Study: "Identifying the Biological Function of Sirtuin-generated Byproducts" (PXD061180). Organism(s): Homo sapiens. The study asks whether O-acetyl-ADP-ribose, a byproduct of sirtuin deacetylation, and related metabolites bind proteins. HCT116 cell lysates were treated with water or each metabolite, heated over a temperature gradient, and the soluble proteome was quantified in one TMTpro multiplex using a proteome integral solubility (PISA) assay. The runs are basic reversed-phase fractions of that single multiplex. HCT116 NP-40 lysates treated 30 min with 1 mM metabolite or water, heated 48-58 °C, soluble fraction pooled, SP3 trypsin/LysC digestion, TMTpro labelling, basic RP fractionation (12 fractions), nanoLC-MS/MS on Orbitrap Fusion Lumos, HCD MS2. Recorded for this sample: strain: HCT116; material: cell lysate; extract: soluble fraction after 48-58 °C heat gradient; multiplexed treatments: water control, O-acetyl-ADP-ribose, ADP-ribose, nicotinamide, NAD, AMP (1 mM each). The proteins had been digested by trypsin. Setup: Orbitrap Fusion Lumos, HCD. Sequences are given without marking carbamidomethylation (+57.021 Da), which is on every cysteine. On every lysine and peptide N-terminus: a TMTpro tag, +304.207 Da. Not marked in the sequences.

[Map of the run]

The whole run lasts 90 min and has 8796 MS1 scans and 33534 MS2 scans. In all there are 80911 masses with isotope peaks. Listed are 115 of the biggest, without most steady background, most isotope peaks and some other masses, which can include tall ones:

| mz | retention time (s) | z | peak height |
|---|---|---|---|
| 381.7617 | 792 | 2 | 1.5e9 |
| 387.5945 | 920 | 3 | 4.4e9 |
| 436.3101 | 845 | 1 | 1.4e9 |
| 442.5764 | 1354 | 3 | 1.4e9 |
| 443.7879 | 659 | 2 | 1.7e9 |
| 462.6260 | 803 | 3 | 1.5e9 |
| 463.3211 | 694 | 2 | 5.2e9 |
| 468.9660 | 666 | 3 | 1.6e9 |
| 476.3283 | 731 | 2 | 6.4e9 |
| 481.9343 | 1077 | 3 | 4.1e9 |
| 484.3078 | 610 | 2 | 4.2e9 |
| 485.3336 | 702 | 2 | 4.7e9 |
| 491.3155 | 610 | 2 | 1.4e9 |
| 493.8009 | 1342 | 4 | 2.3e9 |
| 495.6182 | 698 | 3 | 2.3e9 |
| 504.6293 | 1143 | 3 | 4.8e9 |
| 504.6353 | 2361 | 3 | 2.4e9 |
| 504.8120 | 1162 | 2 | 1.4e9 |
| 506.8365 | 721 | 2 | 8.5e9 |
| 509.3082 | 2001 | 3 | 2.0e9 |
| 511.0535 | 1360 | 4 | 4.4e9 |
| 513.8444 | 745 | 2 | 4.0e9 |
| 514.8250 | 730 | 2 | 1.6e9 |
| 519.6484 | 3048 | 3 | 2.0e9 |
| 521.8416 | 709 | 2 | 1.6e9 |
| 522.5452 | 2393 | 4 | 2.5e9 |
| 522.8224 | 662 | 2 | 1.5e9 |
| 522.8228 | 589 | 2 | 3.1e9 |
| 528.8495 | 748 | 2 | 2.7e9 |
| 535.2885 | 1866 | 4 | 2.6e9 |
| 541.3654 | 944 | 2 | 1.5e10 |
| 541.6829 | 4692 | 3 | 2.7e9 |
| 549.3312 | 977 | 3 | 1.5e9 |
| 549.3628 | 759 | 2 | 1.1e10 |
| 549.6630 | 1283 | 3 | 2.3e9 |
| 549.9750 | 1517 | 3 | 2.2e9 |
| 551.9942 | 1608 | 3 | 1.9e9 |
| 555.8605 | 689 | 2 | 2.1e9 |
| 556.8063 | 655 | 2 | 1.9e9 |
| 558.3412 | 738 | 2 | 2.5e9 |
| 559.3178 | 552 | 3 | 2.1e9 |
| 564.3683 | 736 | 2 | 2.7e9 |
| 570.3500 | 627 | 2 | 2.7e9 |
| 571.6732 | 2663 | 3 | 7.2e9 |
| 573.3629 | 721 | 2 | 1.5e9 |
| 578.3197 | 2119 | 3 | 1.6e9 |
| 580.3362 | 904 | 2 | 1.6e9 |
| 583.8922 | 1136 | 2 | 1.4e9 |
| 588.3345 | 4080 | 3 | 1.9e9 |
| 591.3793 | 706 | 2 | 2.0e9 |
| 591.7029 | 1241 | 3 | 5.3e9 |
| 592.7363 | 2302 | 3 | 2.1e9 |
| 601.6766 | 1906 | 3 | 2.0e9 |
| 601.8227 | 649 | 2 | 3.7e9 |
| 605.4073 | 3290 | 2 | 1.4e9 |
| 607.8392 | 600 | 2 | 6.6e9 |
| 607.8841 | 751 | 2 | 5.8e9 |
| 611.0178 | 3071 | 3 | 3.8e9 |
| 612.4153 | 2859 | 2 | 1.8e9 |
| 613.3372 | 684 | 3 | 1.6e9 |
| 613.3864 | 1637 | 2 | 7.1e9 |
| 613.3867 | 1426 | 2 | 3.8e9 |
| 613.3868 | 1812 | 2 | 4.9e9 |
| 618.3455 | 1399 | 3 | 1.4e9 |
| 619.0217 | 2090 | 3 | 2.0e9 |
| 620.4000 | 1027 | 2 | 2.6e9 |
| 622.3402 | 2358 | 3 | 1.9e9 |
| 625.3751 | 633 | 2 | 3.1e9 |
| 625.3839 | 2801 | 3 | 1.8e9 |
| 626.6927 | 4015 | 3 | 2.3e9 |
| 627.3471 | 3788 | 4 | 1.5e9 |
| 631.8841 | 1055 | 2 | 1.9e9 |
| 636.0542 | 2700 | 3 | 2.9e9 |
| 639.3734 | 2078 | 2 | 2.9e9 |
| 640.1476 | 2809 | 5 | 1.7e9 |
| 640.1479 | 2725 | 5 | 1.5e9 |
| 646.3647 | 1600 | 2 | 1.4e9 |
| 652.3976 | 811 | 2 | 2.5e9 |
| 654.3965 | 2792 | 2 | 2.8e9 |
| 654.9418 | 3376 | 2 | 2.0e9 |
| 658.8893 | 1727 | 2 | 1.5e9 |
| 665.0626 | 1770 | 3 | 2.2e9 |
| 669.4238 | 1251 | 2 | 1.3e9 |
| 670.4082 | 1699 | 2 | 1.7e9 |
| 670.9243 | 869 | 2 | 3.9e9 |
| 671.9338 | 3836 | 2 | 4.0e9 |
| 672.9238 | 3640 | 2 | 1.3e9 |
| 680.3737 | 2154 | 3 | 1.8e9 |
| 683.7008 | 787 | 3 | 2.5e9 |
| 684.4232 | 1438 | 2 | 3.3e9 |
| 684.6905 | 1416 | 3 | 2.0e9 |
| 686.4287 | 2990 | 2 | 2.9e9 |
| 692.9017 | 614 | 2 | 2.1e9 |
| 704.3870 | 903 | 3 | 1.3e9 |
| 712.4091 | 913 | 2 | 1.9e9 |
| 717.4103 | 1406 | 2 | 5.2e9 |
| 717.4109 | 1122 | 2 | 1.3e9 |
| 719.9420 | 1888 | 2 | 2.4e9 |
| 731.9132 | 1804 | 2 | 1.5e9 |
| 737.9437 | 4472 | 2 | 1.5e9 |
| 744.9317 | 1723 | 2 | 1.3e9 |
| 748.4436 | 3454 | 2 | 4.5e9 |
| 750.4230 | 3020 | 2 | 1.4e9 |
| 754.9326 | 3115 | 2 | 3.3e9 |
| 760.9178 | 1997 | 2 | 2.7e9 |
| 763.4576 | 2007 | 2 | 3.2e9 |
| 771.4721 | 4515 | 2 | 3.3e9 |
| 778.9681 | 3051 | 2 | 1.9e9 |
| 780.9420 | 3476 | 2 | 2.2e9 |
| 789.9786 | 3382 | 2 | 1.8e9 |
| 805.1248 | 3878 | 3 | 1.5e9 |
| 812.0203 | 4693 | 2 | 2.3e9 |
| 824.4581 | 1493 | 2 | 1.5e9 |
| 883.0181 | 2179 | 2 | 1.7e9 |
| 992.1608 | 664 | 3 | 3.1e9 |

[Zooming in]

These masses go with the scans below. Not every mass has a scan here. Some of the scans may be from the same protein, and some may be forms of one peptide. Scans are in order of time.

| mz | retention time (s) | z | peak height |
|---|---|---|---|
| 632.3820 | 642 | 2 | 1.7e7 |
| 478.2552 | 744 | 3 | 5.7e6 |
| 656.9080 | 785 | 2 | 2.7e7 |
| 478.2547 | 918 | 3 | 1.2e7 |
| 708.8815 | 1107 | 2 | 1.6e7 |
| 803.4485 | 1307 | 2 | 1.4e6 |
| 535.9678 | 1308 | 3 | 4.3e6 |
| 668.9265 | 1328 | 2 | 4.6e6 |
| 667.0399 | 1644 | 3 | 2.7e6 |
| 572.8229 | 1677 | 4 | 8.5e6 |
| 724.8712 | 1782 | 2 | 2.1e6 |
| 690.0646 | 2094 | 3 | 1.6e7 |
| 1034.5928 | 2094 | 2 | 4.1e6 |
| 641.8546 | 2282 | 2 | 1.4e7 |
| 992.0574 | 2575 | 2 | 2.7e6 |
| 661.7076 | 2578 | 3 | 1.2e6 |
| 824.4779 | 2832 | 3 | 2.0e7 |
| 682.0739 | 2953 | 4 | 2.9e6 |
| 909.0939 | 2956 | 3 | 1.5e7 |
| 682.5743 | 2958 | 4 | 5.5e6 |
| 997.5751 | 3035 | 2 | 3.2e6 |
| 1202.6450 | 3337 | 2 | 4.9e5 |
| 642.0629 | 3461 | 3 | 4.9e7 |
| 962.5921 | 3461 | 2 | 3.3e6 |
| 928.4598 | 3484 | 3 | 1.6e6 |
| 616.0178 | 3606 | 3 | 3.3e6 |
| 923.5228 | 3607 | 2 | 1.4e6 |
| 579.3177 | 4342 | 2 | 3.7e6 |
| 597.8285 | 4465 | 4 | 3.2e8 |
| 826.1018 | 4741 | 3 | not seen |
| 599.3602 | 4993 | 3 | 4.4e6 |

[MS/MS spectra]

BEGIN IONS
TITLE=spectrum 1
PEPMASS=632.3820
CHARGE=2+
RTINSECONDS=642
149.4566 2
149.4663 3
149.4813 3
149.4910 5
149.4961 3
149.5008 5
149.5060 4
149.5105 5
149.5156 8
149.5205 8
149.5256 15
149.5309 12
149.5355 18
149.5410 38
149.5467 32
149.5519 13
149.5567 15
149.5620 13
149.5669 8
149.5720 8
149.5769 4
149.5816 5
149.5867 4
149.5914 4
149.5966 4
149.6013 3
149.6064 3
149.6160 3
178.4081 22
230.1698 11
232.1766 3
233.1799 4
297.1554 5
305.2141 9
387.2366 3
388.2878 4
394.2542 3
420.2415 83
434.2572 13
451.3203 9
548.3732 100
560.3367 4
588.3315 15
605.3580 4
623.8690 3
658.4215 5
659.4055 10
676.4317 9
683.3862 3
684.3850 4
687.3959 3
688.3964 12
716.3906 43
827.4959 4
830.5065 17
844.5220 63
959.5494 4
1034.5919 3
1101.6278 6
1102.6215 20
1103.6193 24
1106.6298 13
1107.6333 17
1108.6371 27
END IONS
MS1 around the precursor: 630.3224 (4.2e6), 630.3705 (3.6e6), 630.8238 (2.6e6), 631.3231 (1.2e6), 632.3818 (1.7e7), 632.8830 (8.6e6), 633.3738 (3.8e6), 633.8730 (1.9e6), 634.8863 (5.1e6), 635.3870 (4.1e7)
Annotation: none
Sequences that fit: not identified

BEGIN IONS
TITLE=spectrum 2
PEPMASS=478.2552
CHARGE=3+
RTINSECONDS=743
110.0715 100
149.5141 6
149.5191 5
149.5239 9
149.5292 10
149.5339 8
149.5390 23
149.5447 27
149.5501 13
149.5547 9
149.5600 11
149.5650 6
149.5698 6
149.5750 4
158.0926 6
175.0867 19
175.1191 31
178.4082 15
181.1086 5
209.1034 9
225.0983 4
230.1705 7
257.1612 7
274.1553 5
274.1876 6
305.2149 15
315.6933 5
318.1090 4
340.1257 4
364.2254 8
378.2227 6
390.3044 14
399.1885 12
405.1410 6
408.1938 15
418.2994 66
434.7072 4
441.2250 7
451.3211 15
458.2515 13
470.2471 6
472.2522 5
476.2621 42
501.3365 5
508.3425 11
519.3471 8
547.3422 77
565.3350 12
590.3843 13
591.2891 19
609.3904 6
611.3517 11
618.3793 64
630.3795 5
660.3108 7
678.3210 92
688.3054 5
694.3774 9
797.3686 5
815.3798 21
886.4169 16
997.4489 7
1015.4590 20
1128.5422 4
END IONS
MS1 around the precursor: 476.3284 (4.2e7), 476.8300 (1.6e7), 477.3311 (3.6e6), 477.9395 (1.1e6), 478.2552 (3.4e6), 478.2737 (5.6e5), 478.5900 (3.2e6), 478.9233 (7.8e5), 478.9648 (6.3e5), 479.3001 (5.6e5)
Annotation:
mz,ion
175.12,y1
274.19,y2
476.26,y3
591.29,y4
678.32,y5
815.38,y6
408.19,y6++
886.42,y7
1015.46,y8
418.30,b1
547.34,b2
618.38,b3
378.22,b4++
158.09,y1-NH3
257.16,y2-NH3
458.25,y3-H2O
660.31,y5-H2O
797.37,y6-H2O
399.19,y6-H2O++
434.71,y7-H2O++
997.45,y8-H2O
470.25,b6-H2O++
390.30,a1
519.35,a2
590.38,a3
472.25,p-H2O+++
181.11,internal-AH-CO
209.10,internal-AH
225.10,internal-HS
318.11,internal-DW(+15.99)
340.13,internal-HSD
405.14,internal-SDW(+15.99)
110.07,imm. H
305.21,tag ion
Sequences that fit:
1. LEAHSDW(+15.99)VR (highly likely)
Protein: Protein SEC13 homolog (SEC13, P55735)

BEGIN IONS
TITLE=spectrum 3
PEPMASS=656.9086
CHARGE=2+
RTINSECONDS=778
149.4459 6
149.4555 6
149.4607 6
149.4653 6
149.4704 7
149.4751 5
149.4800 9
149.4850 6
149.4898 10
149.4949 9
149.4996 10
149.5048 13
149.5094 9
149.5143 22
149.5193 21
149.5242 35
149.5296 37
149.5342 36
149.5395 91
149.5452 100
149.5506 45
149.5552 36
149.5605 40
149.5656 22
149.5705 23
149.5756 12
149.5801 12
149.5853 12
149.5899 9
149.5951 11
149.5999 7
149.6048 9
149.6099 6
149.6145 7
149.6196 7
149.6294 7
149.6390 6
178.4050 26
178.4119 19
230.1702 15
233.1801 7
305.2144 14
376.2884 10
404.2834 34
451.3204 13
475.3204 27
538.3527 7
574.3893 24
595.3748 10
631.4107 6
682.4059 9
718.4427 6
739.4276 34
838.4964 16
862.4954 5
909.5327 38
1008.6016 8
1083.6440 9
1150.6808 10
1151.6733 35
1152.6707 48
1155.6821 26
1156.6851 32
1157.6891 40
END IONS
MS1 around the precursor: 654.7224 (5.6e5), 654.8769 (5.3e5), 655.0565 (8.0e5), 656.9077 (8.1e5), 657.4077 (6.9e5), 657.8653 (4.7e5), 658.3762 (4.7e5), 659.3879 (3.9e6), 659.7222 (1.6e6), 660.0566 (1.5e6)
Annotation:
mz,ion
451.32,y1
538.35,y2
595.37,y3
682.41,y4
739.43,y5
838.50,y6
909.53,y7
404.28,b1
475.32,b2
574.39,b3
631.41,b4
718.44,b5
862.50,b7
376.29,a1
305.21,tag ion
Sequences that fit:
1. VAVGSGSK (almost certain)
Protein: 10 kDa heat shock protein, mitochondrial (HSPE1, P61604)

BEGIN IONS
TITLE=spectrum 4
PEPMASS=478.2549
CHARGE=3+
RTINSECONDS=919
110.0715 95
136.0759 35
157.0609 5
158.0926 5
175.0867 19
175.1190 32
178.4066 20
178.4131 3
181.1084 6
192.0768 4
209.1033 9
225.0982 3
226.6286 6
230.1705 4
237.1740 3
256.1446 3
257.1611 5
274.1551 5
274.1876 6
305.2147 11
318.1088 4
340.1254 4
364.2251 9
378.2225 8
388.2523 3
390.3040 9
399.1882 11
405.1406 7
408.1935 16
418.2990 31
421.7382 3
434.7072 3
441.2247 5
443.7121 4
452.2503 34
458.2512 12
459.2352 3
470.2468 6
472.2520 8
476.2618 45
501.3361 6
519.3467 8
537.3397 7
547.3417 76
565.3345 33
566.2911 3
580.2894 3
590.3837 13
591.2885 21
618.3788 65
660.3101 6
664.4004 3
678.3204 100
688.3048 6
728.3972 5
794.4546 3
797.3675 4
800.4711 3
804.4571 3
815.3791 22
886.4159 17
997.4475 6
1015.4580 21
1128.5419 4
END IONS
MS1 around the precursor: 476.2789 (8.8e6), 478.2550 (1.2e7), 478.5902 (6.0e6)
Same precursor as scan 2, but 3 min later. Shared peaks include scan 2's y2, y3, y4, y5, y6, y6++, y7 and y8.
Annotation:
mz,ion
175.12,y1
274.19,y2
476.26,y3
591.29,y4
678.32,y5
815.38,y6
408.19,y6++
886.42,y7
443.71,y7++
1015.46,y8
418.30,b1
547.34,b2
618.38,b3
378.22,b4++
421.74,b5++
580.29,b7++
158.09,y1-NH3
257.16,y2-NH3
458.25,y3-H2O
459.24,y3-NH3
660.31,y5-H2O
797.37,y6-H2O
399.19,y6-H2O++
434.71,y7-H2O++
997.45,y8-H2O
470.25,b6-H2O++
390.30,a1
519.35,a2
590.38,a3
472.25,p-H2O+++
181.11,internal-AH-CO
209.10,internal-AH
225.10,internal-HS
318.11,internal-DW(+15.99)
340.13,internal-HSD
405.14,internal-SDW(+15.99)
110.07,imm. H
305.21,tag ion
Sequences that fit:
1. LEAHSDW(+15.99)VR (highly likely)
Protein: Protein SEC13 homolog (SEC13, P55735)

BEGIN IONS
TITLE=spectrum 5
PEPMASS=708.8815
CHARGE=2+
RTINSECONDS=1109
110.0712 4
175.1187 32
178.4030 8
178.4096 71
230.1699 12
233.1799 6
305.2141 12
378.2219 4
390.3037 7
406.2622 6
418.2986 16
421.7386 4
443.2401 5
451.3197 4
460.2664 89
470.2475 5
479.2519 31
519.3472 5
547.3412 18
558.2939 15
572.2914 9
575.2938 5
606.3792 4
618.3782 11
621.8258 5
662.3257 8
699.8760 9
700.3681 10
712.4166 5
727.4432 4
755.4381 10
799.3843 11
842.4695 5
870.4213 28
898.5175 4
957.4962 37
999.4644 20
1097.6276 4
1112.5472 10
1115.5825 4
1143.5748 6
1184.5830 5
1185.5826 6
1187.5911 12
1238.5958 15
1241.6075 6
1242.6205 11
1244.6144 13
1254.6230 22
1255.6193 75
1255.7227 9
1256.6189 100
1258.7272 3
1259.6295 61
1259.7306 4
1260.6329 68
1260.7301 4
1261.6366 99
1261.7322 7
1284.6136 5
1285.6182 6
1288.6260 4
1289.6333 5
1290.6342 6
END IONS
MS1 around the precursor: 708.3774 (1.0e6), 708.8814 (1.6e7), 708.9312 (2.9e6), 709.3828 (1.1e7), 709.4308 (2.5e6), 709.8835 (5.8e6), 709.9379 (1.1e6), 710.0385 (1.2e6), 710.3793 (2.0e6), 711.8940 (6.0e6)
Against scan 4, the neutral mass is about 15.99 Da lighter. The peaks in common include scan 4's b1, b2, b3, b4++, b5++ and y1. Moved by the same mass, divided by the ion's charge: that scan's b7++ to 572.29, y3 to 460.27, y4 to 575.29, y5 to 662.33, y6 to 799.38.
Annotation:
mz,ion
175.12,y1
460.27,y3
575.29,y4
662.33,y5
799.38,y6
870.42,y7
999.46,y8
418.30,b1
547.34,b2
618.38,b3
755.44,b4
378.22,b4++
842.47,b5
421.74,b5++
957.50,b6
479.25,b6++
1143.57,b7
572.29,b7++
621.83,b8++
443.24,y3-NH3
470.25,b6-H2O++
390.30,a1
519.35,a2
727.44,a4
1115.58,a7
699.88,p-H2O++
700.37,p-NH3++
110.07,imm. H
305.21,tag ion
Sequences that fit:
1. LEAHSDWVR (almost certain)
Protein: Protein SEC13 homolog (SEC13, P55735)

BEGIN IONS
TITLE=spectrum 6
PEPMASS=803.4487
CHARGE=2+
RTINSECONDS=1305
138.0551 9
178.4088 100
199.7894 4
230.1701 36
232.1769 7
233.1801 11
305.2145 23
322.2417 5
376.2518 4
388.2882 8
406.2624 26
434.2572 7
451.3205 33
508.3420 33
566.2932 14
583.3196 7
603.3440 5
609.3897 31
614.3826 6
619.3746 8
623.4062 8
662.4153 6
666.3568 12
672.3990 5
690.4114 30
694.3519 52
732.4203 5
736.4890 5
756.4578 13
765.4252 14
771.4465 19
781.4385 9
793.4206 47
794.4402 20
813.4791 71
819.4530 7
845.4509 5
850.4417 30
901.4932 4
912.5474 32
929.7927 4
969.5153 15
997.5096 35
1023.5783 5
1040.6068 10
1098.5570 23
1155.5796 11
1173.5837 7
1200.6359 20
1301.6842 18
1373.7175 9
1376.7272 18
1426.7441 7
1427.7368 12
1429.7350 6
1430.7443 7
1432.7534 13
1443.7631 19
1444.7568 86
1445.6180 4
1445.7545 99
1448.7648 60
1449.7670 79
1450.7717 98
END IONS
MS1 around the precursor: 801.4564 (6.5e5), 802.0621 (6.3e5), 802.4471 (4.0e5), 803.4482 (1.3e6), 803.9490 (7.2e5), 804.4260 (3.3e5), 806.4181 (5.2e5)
Annotation:
mz,ion
451.32,y1
508.34,y2
609.39,y3
756.46,y4
813.48,y5
912.55,y6
1040.61,y7
1200.64,y8
406.26,b1
566.29,b2
694.35,b3
793.42,b4
850.44,b5
997.51,b6
1098.56,b7
1155.58,b8
1023.58,y7-NH3
666.36,a3
765.43,a4
969.52,a6
794.44,p-H2O++
305.21,tag ion
Sequences that fit:
1. TCQVGFTGK (almost certain)
Protein: Neurogenic locus notch homolog protein 2 (NOTCH2, Q04721) (or a close relative)

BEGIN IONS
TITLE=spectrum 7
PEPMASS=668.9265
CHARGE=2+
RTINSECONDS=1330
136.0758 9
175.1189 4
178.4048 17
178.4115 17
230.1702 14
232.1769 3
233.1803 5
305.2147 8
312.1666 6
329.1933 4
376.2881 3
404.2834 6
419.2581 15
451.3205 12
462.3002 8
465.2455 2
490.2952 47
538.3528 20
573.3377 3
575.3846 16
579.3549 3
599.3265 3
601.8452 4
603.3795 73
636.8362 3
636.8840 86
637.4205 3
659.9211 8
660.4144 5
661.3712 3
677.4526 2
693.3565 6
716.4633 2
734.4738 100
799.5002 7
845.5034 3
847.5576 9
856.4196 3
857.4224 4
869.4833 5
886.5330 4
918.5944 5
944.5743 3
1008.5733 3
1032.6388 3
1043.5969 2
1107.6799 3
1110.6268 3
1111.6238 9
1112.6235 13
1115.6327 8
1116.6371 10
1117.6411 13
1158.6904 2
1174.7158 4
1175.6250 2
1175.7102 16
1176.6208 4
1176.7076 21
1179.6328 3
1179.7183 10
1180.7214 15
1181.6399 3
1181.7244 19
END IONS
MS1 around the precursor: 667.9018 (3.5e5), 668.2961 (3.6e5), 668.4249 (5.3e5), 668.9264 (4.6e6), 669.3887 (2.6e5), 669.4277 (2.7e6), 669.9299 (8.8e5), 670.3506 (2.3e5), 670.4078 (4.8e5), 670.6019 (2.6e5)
Annotation:
mz,ion
451.32,y1
538.35,y2
637.42,y3
734.47,y4
847.56,y5
918.59,y6
419.26,b1
490.30,b2
603.38,b3
799.50,b5
886.53,b6
716.46,y4-H2O
462.30,a2
575.38,a3
659.92,p-H2O++
660.41,p-NH3++
305.21,tag ion
Sequences that fit:
1. NAIPVSK (almost certain)
Protein: Coiled-coil domain-containing protein 28A (CCDC28A, Q8IWP9)

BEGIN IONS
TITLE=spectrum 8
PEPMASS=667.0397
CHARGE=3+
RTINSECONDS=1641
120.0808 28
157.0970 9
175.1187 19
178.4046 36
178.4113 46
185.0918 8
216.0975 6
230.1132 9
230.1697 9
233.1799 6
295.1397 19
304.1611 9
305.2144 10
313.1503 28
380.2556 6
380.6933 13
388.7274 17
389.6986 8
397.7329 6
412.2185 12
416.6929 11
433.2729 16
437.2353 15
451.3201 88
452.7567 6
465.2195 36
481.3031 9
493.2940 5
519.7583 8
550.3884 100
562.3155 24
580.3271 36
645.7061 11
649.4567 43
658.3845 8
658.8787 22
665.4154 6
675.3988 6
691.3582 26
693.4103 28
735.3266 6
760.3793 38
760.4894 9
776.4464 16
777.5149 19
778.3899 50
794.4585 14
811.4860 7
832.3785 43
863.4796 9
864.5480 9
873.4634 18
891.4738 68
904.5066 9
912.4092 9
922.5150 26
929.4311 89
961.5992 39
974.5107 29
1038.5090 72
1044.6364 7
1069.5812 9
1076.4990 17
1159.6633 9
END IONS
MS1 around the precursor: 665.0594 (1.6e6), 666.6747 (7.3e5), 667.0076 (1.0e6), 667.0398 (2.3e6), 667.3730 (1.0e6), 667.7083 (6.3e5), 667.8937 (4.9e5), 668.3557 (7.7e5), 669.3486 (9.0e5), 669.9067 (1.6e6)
Annotation:
mz,ion
451.32,y1
550.39,y2
649.46,y3
777.51,y4
864.55,y5
961.60,y6
481.30,y6++
433.27,b1
562.32,b2
691.36,b3
778.39,b4
891.47,b5
1038.51,b6
760.49,y4-NH3
1044.64,y7-CH4SO
760.38,b4-H2O
873.46,b5-H2O
974.51,b6-CH4SO
863.48,a5
645.71,p-CH4SO+++
157.10,internal-PS-CO
185.09,internal-PS
216.10,internal-SQ
295.14,internal-PSQ-H2O
313.15,internal-PSQ
412.22,internal-PSQV
305.21,tag ion
Sequences that fit:
1. QEESLM(+15.99)PSQVVK (almost certain)
Protein: EH domain-containing protein 1 (EHD1, Q9H4M9)

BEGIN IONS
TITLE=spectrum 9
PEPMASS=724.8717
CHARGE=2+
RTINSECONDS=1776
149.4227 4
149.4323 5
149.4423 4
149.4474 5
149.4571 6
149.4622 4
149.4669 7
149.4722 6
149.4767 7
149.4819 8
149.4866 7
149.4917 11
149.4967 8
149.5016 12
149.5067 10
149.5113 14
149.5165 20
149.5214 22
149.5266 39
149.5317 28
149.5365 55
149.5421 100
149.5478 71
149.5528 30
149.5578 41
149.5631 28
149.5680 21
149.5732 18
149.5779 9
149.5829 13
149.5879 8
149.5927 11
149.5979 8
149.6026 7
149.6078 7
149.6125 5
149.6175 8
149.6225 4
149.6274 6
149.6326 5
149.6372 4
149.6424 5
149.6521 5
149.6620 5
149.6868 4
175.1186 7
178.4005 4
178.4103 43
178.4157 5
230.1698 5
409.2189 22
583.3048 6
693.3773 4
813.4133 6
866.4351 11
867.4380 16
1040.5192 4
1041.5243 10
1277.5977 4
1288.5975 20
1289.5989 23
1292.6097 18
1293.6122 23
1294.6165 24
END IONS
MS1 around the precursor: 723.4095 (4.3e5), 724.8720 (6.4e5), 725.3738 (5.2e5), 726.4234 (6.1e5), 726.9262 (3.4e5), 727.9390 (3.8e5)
Annotation:
mz,ion
175.12,y1
409.22,y3
866.44,y8
583.30,b2
1040.52,b7
Sequences that fit:
1. YDASAIDFSR (highly likely)
Protein: ETS-related transcription factor Elf-3 (ELF3, P78545)

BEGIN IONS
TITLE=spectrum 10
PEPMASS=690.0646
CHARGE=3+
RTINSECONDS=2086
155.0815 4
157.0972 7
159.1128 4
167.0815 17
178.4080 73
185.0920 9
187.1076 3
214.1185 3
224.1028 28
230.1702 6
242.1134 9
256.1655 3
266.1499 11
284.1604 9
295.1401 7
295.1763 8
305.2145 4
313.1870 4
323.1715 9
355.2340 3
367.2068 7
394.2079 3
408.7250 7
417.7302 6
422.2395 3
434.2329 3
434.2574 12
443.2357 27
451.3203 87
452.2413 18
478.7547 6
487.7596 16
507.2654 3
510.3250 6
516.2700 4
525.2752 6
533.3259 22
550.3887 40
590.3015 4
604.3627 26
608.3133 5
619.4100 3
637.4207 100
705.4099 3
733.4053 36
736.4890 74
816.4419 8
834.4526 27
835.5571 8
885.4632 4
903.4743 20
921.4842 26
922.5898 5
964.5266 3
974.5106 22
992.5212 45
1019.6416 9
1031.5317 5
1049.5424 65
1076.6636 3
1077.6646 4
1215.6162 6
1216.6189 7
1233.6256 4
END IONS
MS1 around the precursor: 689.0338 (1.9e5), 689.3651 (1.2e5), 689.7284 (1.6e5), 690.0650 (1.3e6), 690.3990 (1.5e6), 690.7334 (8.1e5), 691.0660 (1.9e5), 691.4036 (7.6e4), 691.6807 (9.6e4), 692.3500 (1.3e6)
Annotation:
mz,ion
451.32,y1
550.39,y2
637.42,y3
736.49,y4
835.56,y5
922.59,y6
1019.64,y7
510.33,y7++
1076.66,y8
434.26,b1
533.33,b2
604.36,b3
733.41,b4
834.45,b5
921.48,b6
992.52,b7
1049.54,b8
1233.63,b10
619.41,y3-H2O
816.44,b5-H2O
903.47,b6-H2O
974.51,b7-H2O
1031.53,b8-H2O
1215.62,b10-H2O
705.41,a4
964.53,a7
155.08,internal-GP
157.10,internal-PS-CO
159.11,internal-SV-CO
167.08,internal-PS-H2O
185.09,internal-PS
187.11,internal-SV
224.10,internal-GPS-H2O
242.11,internal-GPS
266.15,internal-PSV-H2O
284.16,internal-PSV
305.21,tag ion
1077.66,y8 M+1
1216.62,b10-H2O M+1
Sequences that fit:
1. EVAETSAGPSVVSVK (almost certain)
Protein: 5-aminolevulinate synthase, non-specific, mitochondrial (ALAS1, P13196)

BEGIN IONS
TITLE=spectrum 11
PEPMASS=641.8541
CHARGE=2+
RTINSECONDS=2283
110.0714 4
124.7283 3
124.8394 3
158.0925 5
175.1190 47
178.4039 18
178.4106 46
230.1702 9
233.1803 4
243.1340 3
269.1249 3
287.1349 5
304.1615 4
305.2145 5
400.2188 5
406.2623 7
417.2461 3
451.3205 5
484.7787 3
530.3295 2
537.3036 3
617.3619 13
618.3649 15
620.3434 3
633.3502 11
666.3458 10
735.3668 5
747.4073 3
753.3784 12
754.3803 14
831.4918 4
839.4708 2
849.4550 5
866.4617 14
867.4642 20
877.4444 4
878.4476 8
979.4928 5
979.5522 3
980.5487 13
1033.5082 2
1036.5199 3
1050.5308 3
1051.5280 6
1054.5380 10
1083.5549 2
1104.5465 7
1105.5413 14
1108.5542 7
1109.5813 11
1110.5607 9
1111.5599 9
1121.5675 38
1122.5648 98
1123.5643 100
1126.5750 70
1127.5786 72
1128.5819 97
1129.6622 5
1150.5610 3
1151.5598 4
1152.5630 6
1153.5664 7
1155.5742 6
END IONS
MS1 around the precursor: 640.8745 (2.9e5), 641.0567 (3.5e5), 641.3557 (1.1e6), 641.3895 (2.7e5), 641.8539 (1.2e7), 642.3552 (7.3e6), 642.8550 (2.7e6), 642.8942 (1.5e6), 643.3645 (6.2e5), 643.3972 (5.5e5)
Annotation:
mz,ion
175.12,y1
304.16,y2
417.25,y3
530.33,y4
617.36,y5
877.44,y7
406.26,b1
537.30,b2
666.35,b3
753.38,b4
866.46,b5
979.55,b6
158.09,y1-NH3
287.13,y2-NH3
400.22,y3-NH3
735.37,b4-H2O
305.21,tag ion
Sequences that fit:
1. TMESLLER (almost certain)
Protein: Synaptobrevin homolog YKT6 (YKT6, O15498)

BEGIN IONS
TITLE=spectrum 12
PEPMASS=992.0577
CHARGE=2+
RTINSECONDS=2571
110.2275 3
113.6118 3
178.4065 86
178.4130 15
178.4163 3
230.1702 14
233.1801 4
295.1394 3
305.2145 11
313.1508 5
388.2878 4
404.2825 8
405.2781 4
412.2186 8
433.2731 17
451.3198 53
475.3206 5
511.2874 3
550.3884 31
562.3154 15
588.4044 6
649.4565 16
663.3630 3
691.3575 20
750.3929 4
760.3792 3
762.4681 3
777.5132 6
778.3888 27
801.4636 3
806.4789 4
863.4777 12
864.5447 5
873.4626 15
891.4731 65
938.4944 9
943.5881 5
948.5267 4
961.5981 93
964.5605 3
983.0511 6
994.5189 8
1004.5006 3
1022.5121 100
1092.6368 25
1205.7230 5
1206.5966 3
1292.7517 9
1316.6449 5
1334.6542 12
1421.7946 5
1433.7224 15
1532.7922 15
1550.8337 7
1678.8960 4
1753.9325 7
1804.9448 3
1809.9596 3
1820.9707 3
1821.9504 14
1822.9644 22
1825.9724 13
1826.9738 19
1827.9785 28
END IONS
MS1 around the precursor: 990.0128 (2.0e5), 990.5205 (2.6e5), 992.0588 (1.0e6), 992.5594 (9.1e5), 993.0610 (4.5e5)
Against scan 8, this peptide measures about 16.00 Da lighter. The peaks in common include scan 8's b4, b5, y1, y2, y3, y4, y5 and y6. Moved by the same mass: scan 8's b6 to 1022.51.
Annotation:
mz,ion
451.32,y1
550.39,y2
649.46,y3
777.51,y4
864.54,y5
961.60,y6
1092.64,y7
1205.72,y8
1292.75,y9
1421.79,y10
1550.83,y11
433.27,b1
562.32,b2
691.36,b3
778.39,b4
891.47,b5
1022.51,b6
1206.60,b8
1334.65,b9
1433.72,b10
1532.79,b11
943.59,y6-H2O
760.38,b4-H2O
873.46,b5-H2O
1004.50,b6-H2O
1316.64,b9-H2O
405.28,a1
663.36,a3
750.39,a4
863.48,a5
994.52,a6
983.05,p-H2O++
295.14,internal-PSQ-H2O
313.15,internal-PSQ
412.22,internal-PSQV
511.29,internal-PSQVV
305.21,tag ion
Sequences that fit:
1. QEESLMPSQVVK (almost certain)
Protein: EH domain-containing protein 1 (EHD1, Q9H4M9)

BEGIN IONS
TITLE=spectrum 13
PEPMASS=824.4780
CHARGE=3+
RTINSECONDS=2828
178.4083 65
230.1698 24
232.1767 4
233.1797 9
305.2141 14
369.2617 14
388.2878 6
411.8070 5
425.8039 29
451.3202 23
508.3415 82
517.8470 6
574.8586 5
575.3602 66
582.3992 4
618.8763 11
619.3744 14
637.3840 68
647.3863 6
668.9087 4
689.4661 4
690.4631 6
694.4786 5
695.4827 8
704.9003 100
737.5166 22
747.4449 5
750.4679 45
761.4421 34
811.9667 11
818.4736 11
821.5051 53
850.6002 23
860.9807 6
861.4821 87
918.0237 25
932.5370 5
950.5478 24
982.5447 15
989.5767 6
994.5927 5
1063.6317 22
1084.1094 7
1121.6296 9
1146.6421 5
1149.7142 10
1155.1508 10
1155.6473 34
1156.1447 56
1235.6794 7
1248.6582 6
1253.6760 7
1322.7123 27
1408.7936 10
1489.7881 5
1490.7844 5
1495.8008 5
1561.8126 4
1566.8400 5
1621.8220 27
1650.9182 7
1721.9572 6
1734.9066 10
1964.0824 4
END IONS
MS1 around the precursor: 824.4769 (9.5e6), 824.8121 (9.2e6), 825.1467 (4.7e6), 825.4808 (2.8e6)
Annotation:
mz,ion
451.32,y1
508.34,y2
637.38,y3
750.47,y4
821.51,y5
950.55,y6
1063.63,y7
1235.68,y9
1322.71,y10
1621.82,y13
1734.91,y14
737.52,b1
369.26,b1++
850.60,b2
425.80,b2++
517.85,b4++
1149.71,b5
575.36,b5++
618.88,b6++
647.39,b7++
1408.79,b8
704.90,b8++
761.44,b9++
1650.92,b10
1721.96,b11
861.48,b11++
918.02,b12++
1964.08,b13
982.54,b13++
619.37,y3-H2O
932.54,y6-H2O
818.47,p-H2O+++
305.21,tag ion
Sequences that fit:
1. KLPSDSGDLEALEGK (almost certain)
Protein: Ribosome quality control complex subunit NEMF (NEMF, O60524)

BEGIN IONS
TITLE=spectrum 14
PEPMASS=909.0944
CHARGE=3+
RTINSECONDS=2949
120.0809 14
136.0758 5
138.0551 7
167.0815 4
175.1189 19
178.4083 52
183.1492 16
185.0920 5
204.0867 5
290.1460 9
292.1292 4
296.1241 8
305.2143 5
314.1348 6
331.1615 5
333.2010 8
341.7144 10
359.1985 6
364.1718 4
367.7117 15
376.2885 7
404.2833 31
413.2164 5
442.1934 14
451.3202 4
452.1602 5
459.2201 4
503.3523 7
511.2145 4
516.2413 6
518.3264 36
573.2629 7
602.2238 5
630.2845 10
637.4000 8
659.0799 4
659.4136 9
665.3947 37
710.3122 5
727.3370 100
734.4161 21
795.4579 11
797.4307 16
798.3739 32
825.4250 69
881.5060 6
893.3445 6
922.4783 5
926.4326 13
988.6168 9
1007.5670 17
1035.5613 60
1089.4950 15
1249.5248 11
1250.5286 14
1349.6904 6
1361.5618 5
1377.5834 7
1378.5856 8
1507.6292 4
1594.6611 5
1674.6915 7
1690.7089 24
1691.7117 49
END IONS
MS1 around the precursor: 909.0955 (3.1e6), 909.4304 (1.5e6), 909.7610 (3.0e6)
Annotation:
mz,ion
175.12,y1
290.15,y2
516.24,y4
573.26,y5
630.28,y6
727.34,y7
364.17,y7++
798.37,y8
926.43,y9
1089.50,y10
1249.52,y11
1377.58,y12
1690.71,y15
404.28,b1
518.33,b2
665.39,b3
825.43,b4
922.48,b5
1035.56,b6
710.31,y7-NH3
376.29,a1
637.40,a3
797.43,a4
1007.57,a6
167.08,internal-PS-H2O
185.09,internal-PS
292.13,internal-YQ
296.12,internal-PSE-H2O
314.13,internal-PSE
442.19,internal-PSEQ
452.16,internal-QCY
602.22,internal-PSEQC
120.08,imm. F
136.08,imm. Y
305.21,tag ion
1250.53,y11 M+1
1378.59,y12 M+1
Sequences that fit:
1. VNFCPLPSEQCYQAPGGPEDR (almost certain)
Protein: Thyroid receptor-interacting protein 6 (TRIP6, Q15654)

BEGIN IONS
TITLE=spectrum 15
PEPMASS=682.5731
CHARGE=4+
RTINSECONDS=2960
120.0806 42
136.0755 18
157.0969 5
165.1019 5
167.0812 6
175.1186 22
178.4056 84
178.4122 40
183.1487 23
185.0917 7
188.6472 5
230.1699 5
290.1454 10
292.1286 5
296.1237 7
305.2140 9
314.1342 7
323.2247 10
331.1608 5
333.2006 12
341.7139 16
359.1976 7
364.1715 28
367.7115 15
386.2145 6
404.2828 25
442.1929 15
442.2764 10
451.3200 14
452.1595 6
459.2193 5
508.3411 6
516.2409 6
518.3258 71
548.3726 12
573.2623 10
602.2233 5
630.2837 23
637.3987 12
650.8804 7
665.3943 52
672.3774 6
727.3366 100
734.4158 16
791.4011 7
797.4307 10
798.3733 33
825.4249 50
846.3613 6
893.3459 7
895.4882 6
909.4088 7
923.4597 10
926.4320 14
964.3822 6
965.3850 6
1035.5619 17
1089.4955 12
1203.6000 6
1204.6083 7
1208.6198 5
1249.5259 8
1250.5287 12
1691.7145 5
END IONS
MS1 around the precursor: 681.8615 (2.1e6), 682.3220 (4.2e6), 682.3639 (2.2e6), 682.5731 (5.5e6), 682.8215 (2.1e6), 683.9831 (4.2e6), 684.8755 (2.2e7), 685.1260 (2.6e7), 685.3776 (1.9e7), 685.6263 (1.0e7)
Annotation:
mz,ion
175.12,y1
290.15,y2
516.24,y4
573.26,y5
630.28,y6
727.34,y7
364.17,y7++
798.37,y8
926.43,y9
1089.50,y10
1249.53,y11
404.28,b1
518.33,b2
665.39,b3
825.42,b4
1035.56,b6
909.41,y9-NH3
637.40,a3
797.43,a4
157.10,internal-PS-CO
167.08,internal-PS-H2O
185.09,internal-PS
292.13,internal-YQ
296.12,internal-PSE-H2O
314.13,internal-PSE
442.19,internal-PSEQ
452.16,internal-QCY
602.22,internal-PSEQC
120.08,imm. F
136.08,imm. Y
305.21,tag ion
1250.53,y11 M+1
Sequences that fit:
1. VNFCPLPSEQCYQAPGGPEDR at M+2 (almost certain)
Protein: Thyroid receptor-interacting protein 6 (TRIP6, Q15654)

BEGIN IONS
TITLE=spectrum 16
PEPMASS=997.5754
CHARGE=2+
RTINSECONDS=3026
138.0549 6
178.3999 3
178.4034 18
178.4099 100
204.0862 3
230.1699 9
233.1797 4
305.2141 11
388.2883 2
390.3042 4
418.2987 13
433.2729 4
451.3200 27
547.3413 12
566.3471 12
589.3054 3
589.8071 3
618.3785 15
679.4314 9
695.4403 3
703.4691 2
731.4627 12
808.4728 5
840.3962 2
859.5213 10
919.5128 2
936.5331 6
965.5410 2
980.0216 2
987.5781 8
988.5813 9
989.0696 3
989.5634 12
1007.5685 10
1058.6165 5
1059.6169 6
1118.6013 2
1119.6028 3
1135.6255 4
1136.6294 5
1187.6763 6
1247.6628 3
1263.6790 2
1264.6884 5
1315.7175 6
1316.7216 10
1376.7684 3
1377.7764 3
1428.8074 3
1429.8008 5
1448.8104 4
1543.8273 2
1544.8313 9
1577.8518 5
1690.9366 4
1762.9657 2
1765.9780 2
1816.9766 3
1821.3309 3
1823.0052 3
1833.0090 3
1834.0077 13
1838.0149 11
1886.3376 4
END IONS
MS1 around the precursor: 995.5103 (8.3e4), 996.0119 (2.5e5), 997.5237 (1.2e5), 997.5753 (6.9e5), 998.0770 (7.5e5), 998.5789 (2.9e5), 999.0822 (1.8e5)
Annotation:
mz,ion
451.32,y1
566.35,y2
679.43,y3
808.47,y4
936.53,y5
1007.57,y6
1135.63,y7
1263.68,y8
1376.77,y9
418.30,b1
547.34,b2
618.38,b3
731.46,b4
859.52,b5
987.58,b6
1058.62,b7
1315.72,b9
1428.81,b10
1543.83,b11
919.51,y5-NH3
989.56,y6-H2O
1118.60,y7-NH3
1429.80,y10-H2O
390.30,a1
703.47,a4
989.07,p-NH3++
305.21,tag ion
988.58,b6 M+1
1059.62,b7 M+1
1136.63,y7 M+1
1377.78,y9 M+1
Sequences that fit:
1. LEALQQAQEIDK (almost certain)
Protein: Ribosome quality control complex subunit NEMF (NEMF, O60524)

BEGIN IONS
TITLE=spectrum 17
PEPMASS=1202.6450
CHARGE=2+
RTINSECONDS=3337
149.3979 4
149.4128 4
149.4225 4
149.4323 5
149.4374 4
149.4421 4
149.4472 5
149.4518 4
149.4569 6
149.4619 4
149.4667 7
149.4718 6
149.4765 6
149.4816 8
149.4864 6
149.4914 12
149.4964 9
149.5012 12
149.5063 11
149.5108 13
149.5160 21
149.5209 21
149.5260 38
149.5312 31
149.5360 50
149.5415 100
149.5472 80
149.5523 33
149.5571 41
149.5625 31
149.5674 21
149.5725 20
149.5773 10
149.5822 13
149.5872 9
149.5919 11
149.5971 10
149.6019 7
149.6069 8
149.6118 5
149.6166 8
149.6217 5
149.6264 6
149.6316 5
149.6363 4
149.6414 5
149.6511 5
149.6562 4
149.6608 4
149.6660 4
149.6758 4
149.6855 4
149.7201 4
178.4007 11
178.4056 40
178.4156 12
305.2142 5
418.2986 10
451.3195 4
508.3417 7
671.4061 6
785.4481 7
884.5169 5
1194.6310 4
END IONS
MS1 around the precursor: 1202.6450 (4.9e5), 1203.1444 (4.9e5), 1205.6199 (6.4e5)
Annotation:
mz,ion
451.32,y1
508.34,y2
671.41,y3
785.45,y4
884.52,y5
418.30,b1
305.21,tag ion
Sequences that fit:
1. LWNSSNGENTLVNYGK (highly likely)
Protein: DNA excision repair protein ERCC-8 (ERCC8, Q13216)

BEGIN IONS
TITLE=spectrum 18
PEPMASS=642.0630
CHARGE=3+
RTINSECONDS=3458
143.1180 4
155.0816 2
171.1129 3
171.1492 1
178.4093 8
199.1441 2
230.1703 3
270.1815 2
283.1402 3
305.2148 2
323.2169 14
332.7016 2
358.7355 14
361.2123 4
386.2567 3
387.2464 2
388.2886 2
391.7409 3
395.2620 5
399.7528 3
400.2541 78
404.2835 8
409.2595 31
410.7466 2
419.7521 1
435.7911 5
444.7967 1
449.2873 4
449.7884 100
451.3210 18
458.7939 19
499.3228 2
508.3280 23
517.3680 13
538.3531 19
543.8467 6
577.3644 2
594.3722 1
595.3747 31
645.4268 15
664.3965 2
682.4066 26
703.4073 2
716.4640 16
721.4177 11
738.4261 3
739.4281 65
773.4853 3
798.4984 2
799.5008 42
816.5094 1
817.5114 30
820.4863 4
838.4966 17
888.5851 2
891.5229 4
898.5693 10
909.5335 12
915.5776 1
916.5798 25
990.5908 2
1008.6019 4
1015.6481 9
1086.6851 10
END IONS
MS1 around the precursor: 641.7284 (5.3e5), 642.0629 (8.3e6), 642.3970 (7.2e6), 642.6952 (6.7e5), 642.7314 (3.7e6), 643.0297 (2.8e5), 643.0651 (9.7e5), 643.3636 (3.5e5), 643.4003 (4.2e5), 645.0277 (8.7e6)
Relative to scan 3, this peptide measures about 611.36 Da heavier. Shared peaks include that scan's b1, y1, y2, y3, y4, y5, y6 and y7. Shifted by that mass: scan 3's b2 to 1086.69 (b8 here).
Annotation:
mz,ion
451.32,y1
538.35,y2
595.37,y3
682.41,y4
739.43,y5
838.50,y6
419.75,y6++
909.53,y7
1008.60,y8
404.28,b1
517.37,b2
645.43,b3
716.46,b4
817.51,b5
916.58,b6
1015.65,b7
1086.69,b8
577.36,y3-H2O
664.40,y4-H2O
332.70,y4-H2O++
721.42,y5-H2O
361.21,y5-H2O++
820.49,y6-H2O
410.75,y6-H2O++
891.52,y7-H2O
990.59,y8-H2O
799.50,b5-H2O
898.57,b6-H2O
888.59,a6
143.12,internal-VA-CO
171.11,internal-VA
171.15,internal-VV-CO
199.14,internal-VV
270.18,internal-VVA
305.21,tag ion
Sequences that fit:
1. VLQATVVAVGSGSK (almost certain)
Protein: 10 kDa heat shock protein, mitochondrial (HSPE1, P61604)

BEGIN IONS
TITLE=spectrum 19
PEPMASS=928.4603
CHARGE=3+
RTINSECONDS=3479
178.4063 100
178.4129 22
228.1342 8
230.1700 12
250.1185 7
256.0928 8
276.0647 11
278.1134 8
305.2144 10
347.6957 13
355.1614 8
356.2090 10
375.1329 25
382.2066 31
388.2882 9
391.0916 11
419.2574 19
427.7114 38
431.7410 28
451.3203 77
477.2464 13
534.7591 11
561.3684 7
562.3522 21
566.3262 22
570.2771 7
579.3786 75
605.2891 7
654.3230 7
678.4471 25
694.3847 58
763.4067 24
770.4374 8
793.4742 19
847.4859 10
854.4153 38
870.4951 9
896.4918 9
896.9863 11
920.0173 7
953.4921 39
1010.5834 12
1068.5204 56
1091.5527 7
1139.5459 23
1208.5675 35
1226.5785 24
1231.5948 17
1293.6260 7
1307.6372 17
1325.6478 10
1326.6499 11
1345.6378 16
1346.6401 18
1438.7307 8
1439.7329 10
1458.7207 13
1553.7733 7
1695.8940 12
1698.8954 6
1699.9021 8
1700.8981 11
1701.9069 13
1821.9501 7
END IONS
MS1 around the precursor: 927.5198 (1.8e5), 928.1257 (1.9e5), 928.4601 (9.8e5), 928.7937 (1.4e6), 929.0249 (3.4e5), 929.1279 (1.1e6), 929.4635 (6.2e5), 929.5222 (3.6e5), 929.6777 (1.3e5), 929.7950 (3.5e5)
Annotation:
mz,ion
451.32,y1
579.38,y2
678.45,y3
793.47,y4
1231.59,y7
1345.64,y8
1458.72,y9
419.26,b1
566.33,b2
694.38,b3
854.42,b4
953.49,b5
1068.52,b6
1139.55,b7
1226.58,b8
1325.65,b9
1438.73,b10
561.37,y2-H2O
562.35,y2-NH3
1208.57,b8-H2O
1307.64,b9-H2O
228.13,internal-LN
250.12,internal-NY-CO
276.06,internal-DC
278.11,internal-NY
375.13,internal-CVD
391.09,internal-DCD
305.21,tag ion
1326.65,b9 M+1
1346.64,y8 M+1
1439.73,b10 M+1
Sequences that fit:
1. NFQCVDASVLNYDCDVQK (almost certain)
Protein: Disintegrin and metalloproteinase domain-containing protein 9 (ADAM9, Q13443)

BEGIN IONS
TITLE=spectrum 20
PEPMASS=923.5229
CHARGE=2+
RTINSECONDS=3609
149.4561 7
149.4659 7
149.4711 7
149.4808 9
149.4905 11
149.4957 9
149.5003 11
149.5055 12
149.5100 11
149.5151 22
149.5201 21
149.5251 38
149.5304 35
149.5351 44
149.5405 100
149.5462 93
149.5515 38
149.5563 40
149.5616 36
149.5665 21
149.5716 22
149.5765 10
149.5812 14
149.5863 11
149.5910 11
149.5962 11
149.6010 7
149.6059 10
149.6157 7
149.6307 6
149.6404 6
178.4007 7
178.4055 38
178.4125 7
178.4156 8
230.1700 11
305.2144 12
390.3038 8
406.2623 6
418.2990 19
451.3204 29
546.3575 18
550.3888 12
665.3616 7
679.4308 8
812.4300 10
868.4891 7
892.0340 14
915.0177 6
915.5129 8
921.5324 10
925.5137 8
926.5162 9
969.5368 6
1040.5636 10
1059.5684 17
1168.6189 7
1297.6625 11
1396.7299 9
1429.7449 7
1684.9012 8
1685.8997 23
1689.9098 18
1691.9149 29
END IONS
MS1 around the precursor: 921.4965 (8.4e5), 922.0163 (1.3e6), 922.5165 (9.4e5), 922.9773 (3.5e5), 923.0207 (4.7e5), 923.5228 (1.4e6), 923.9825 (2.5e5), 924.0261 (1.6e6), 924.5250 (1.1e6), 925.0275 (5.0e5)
Annotation:
mz,ion
451.32,y1
550.39,y2
679.43,y3
921.53,y5
418.30,b1
665.36,b3
812.43,b4
925.51,b5
390.30,a1
915.02,p-NH3++
305.21,tag ion
915.51,p-NH3++ M+1
926.52,b5 M+1
Sequences that fit:
1. LSCFINQEVK (highly likely)
Protein: Ubiquitin carboxyl-terminal hydrolase 14 (USP14, P54578)

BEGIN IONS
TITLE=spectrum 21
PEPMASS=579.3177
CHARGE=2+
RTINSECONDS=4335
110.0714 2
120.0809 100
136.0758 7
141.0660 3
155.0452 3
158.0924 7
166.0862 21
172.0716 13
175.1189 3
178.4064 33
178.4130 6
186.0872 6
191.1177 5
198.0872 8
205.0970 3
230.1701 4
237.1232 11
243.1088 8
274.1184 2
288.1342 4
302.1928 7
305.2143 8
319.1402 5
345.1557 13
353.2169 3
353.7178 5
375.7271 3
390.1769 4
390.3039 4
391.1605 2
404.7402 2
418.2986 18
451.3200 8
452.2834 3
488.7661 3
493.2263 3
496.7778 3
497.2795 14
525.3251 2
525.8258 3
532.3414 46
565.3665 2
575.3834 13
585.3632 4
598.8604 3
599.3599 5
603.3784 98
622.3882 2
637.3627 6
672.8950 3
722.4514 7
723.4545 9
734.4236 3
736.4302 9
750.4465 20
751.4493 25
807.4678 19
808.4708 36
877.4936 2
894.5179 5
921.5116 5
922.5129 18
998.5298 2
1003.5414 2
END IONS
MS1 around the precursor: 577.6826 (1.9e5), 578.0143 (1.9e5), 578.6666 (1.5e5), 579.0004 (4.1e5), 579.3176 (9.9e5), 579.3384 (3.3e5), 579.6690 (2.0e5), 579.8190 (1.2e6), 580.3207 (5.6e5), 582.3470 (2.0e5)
Annotation:
mz,ion
166.09,y1
237.12,y2
418.30,b1
532.34,b2
603.38,b3
750.45,b4
807.47,b5
921.51,b6
390.18,y4-H2O
391.16,y4-NH3
585.36,b3-H2O
390.30,a1
575.38,a3
722.45,a4
158.09,internal-NA-CO
172.07,internal-GN
186.09,internal-NA
205.10,internal-FG
243.11,internal-GNA
319.14,internal-FGN
120.08,imm. F
305.21,tag ion
Sequences that fit:
1. LNAFGNAF (almost certain)
Protein: EH domain-containing protein 1 (EHD1, Q9H4M9) (or a close relative)

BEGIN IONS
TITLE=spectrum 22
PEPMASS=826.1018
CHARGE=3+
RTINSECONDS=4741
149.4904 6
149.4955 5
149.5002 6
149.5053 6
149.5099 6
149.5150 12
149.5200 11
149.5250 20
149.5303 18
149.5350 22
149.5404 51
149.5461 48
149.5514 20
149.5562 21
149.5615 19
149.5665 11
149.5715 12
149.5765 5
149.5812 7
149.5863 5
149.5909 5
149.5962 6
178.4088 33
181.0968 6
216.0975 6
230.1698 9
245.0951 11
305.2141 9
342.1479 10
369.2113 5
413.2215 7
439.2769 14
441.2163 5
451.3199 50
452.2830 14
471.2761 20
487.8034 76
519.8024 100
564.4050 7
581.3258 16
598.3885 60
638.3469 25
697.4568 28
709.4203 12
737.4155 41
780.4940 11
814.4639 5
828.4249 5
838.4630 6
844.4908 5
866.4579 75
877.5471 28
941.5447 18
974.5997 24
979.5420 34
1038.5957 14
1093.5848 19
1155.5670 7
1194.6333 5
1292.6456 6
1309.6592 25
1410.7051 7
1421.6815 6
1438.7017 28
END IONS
Annotation:
mz,ion
451.32,y1
598.39,y2
697.46,y3
844.49,y4
941.54,y5
471.28,y5++
1038.60,y6
519.80,y6++
452.28,b1
581.33,b2
638.35,b3
737.42,b4
866.46,b5
979.54,b6
1093.58,b7
1194.63,b8
1309.66,b9
1438.70,b10
780.49,y4-CH4SO
877.55,y5-CH4SO
439.28,y5-CH4SO++
974.60,y6-CH4SO
487.80,y6-CH4SO++
1421.68,b10-NH3
709.42,a4
838.46,a5
1410.71,a10
216.10,internal-NT
245.10,internal-PM(+15.99)
342.15,internal-PPM(+15.99)
441.22,internal-PPM(+15.99)V
305.21,tag ion
Sequences that fit:
1. FEGVELNTDEPPM(+15.99)VFK (almost certain)
Protein: Ubiquitin carboxyl-terminal hydrolase 14 (USP14, P54578)

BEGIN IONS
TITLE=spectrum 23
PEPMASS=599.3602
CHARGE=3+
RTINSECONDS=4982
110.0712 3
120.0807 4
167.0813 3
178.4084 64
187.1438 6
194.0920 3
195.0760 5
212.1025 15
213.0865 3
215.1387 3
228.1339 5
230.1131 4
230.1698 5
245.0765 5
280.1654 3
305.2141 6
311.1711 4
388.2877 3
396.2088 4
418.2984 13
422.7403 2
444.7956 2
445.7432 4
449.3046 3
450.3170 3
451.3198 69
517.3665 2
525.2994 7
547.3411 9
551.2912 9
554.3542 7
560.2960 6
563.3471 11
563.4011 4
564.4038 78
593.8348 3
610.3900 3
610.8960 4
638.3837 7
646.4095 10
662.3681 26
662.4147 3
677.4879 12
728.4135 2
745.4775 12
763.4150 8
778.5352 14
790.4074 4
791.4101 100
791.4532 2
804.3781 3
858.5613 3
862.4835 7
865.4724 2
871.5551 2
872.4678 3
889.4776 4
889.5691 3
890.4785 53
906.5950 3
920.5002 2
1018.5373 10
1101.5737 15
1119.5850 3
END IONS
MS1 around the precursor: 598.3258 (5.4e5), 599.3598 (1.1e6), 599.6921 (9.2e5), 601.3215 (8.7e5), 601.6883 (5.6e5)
Annotation:
mz,ion
451.32,y1
564.40,y2
677.49,y3
778.54,y4
906.60,y5
418.30,b1
547.34,b2
662.37,b3
791.41,b4
890.48,b5
1018.54,b6
1119.59,b7
889.57,y5-NH3
444.80,y5-H2O++
872.47,b5-H2O
1101.57,b7-H2O
763.42,a4
862.48,a5
187.14,internal-TL-CO
212.10,internal-QT-H2O
215.14,internal-TL
228.13,internal-VQ
230.11,internal-QT
245.08,internal-ED
305.21,tag ion
Sequences that fit:
1. LEDEVQTLLK (almost certain)
Protein: HAUS augmin-like complex subunit 3 (HAUS3, Q68CZ6)

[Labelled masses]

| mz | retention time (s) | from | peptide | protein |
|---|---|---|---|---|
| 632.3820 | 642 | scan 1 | not assigned | - |
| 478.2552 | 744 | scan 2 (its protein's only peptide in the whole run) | LEAHSDW(+15.99)VR | SEC13 (rests on one peptide) |
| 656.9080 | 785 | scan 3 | VAVGSGSK | HSPE1 |
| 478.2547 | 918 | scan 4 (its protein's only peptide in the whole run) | LEAHSDW(+15.99)VR | SEC13 (rests on one peptide) |
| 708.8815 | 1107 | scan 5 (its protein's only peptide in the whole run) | LEAHSDWVR | SEC13 (rests on one peptide) |
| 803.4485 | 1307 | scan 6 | TCQVGFTGK | NOTCH2 (or a close relative) |
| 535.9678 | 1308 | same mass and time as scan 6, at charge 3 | TCQVGFTGK | NOTCH2 (or a close relative) |
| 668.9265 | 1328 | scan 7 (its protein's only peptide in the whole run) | NAIPVSK | CCDC28A (rests on one peptide) |
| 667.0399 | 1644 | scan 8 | QEESLM(+15.99)PSQVVK | EHD1 |
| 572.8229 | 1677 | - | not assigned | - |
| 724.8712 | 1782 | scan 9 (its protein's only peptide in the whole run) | YDASAIDFSR | ELF3 (rests on one peptide) |
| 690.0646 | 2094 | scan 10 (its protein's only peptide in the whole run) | EVAETSAGPSVVSVK | ALAS1 (rests on one peptide) |
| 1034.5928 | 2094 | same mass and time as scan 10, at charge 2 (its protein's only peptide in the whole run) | EVAETSAGPSVVSVK | ALAS1 (rests on one peptide) |
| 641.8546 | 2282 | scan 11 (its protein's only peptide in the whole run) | TMESLLER | YKT6 (rests on one peptide) |
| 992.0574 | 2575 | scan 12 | QEESLMPSQVVK | EHD1 |
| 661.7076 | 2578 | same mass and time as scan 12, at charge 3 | QEESLMPSQVVK | EHD1 |
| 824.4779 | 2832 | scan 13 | KLPSDSGDLEALEGK | NEMF |
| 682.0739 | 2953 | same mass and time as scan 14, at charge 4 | VNFCPLPSEQCYQAPGGPEDR | TRIP6 |
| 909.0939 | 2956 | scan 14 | VNFCPLPSEQCYQAPGGPEDR | TRIP6 |
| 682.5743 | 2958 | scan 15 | VNFCPLPSEQCYQAPGGPEDR at M+2 | TRIP6 |
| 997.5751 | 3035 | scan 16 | LEALQQAQEIDK | NEMF |
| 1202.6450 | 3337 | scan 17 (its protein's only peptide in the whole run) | LWNSSNGENTLVNYGK | ERCC8 (rests on one peptide) |
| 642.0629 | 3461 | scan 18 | VLQATVVAVGSGSK | HSPE1 |
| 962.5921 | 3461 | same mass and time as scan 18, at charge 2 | VLQATVVAVGSGSK | HSPE1 |
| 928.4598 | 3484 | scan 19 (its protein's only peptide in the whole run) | NFQCVDASVLNYDCDVQK | ADAM9 (rests on one peptide) |
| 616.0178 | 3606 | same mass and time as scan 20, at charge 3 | LSCFINQEVK | USP14 |
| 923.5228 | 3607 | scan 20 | LSCFINQEVK | USP14 |
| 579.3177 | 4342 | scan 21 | LNAFGNAF | EHD1 (or a close relative) |
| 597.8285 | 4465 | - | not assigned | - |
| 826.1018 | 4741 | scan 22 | FEGVELNTDEPPM(+15.99)VFK | USP14 |
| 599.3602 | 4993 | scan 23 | LEDEVQTLLK | HAUS3 |

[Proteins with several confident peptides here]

- Scans 3 and 18: 2 peptides of 10 kDa heat shock protein, mitochondrial (HSPE1, P61604). These scans cover residues 41-54 of its 102 residues.
- Scans 8, 12 and 21: 2 peptides of EH domain-containing protein 1 (EHD1, Q9H4M9). These scans cover residues 125-132 and 399-410 of its 534 residues. 1 of the peptides could also come from a close relative.
- Scans 13 and 16: 2 peptides of Ribosome quality control complex subunit NEMF (NEMF, O60524). These scans cover residues 334-345 and 828-842 of its 1076 residues.
- Scans 20 and 22: 2 peptides of Ubiquitin carboxyl-terminal hydrolase 14 (USP14, P54578). These scans cover residues 15-30 and 275-284 of its 494 residues.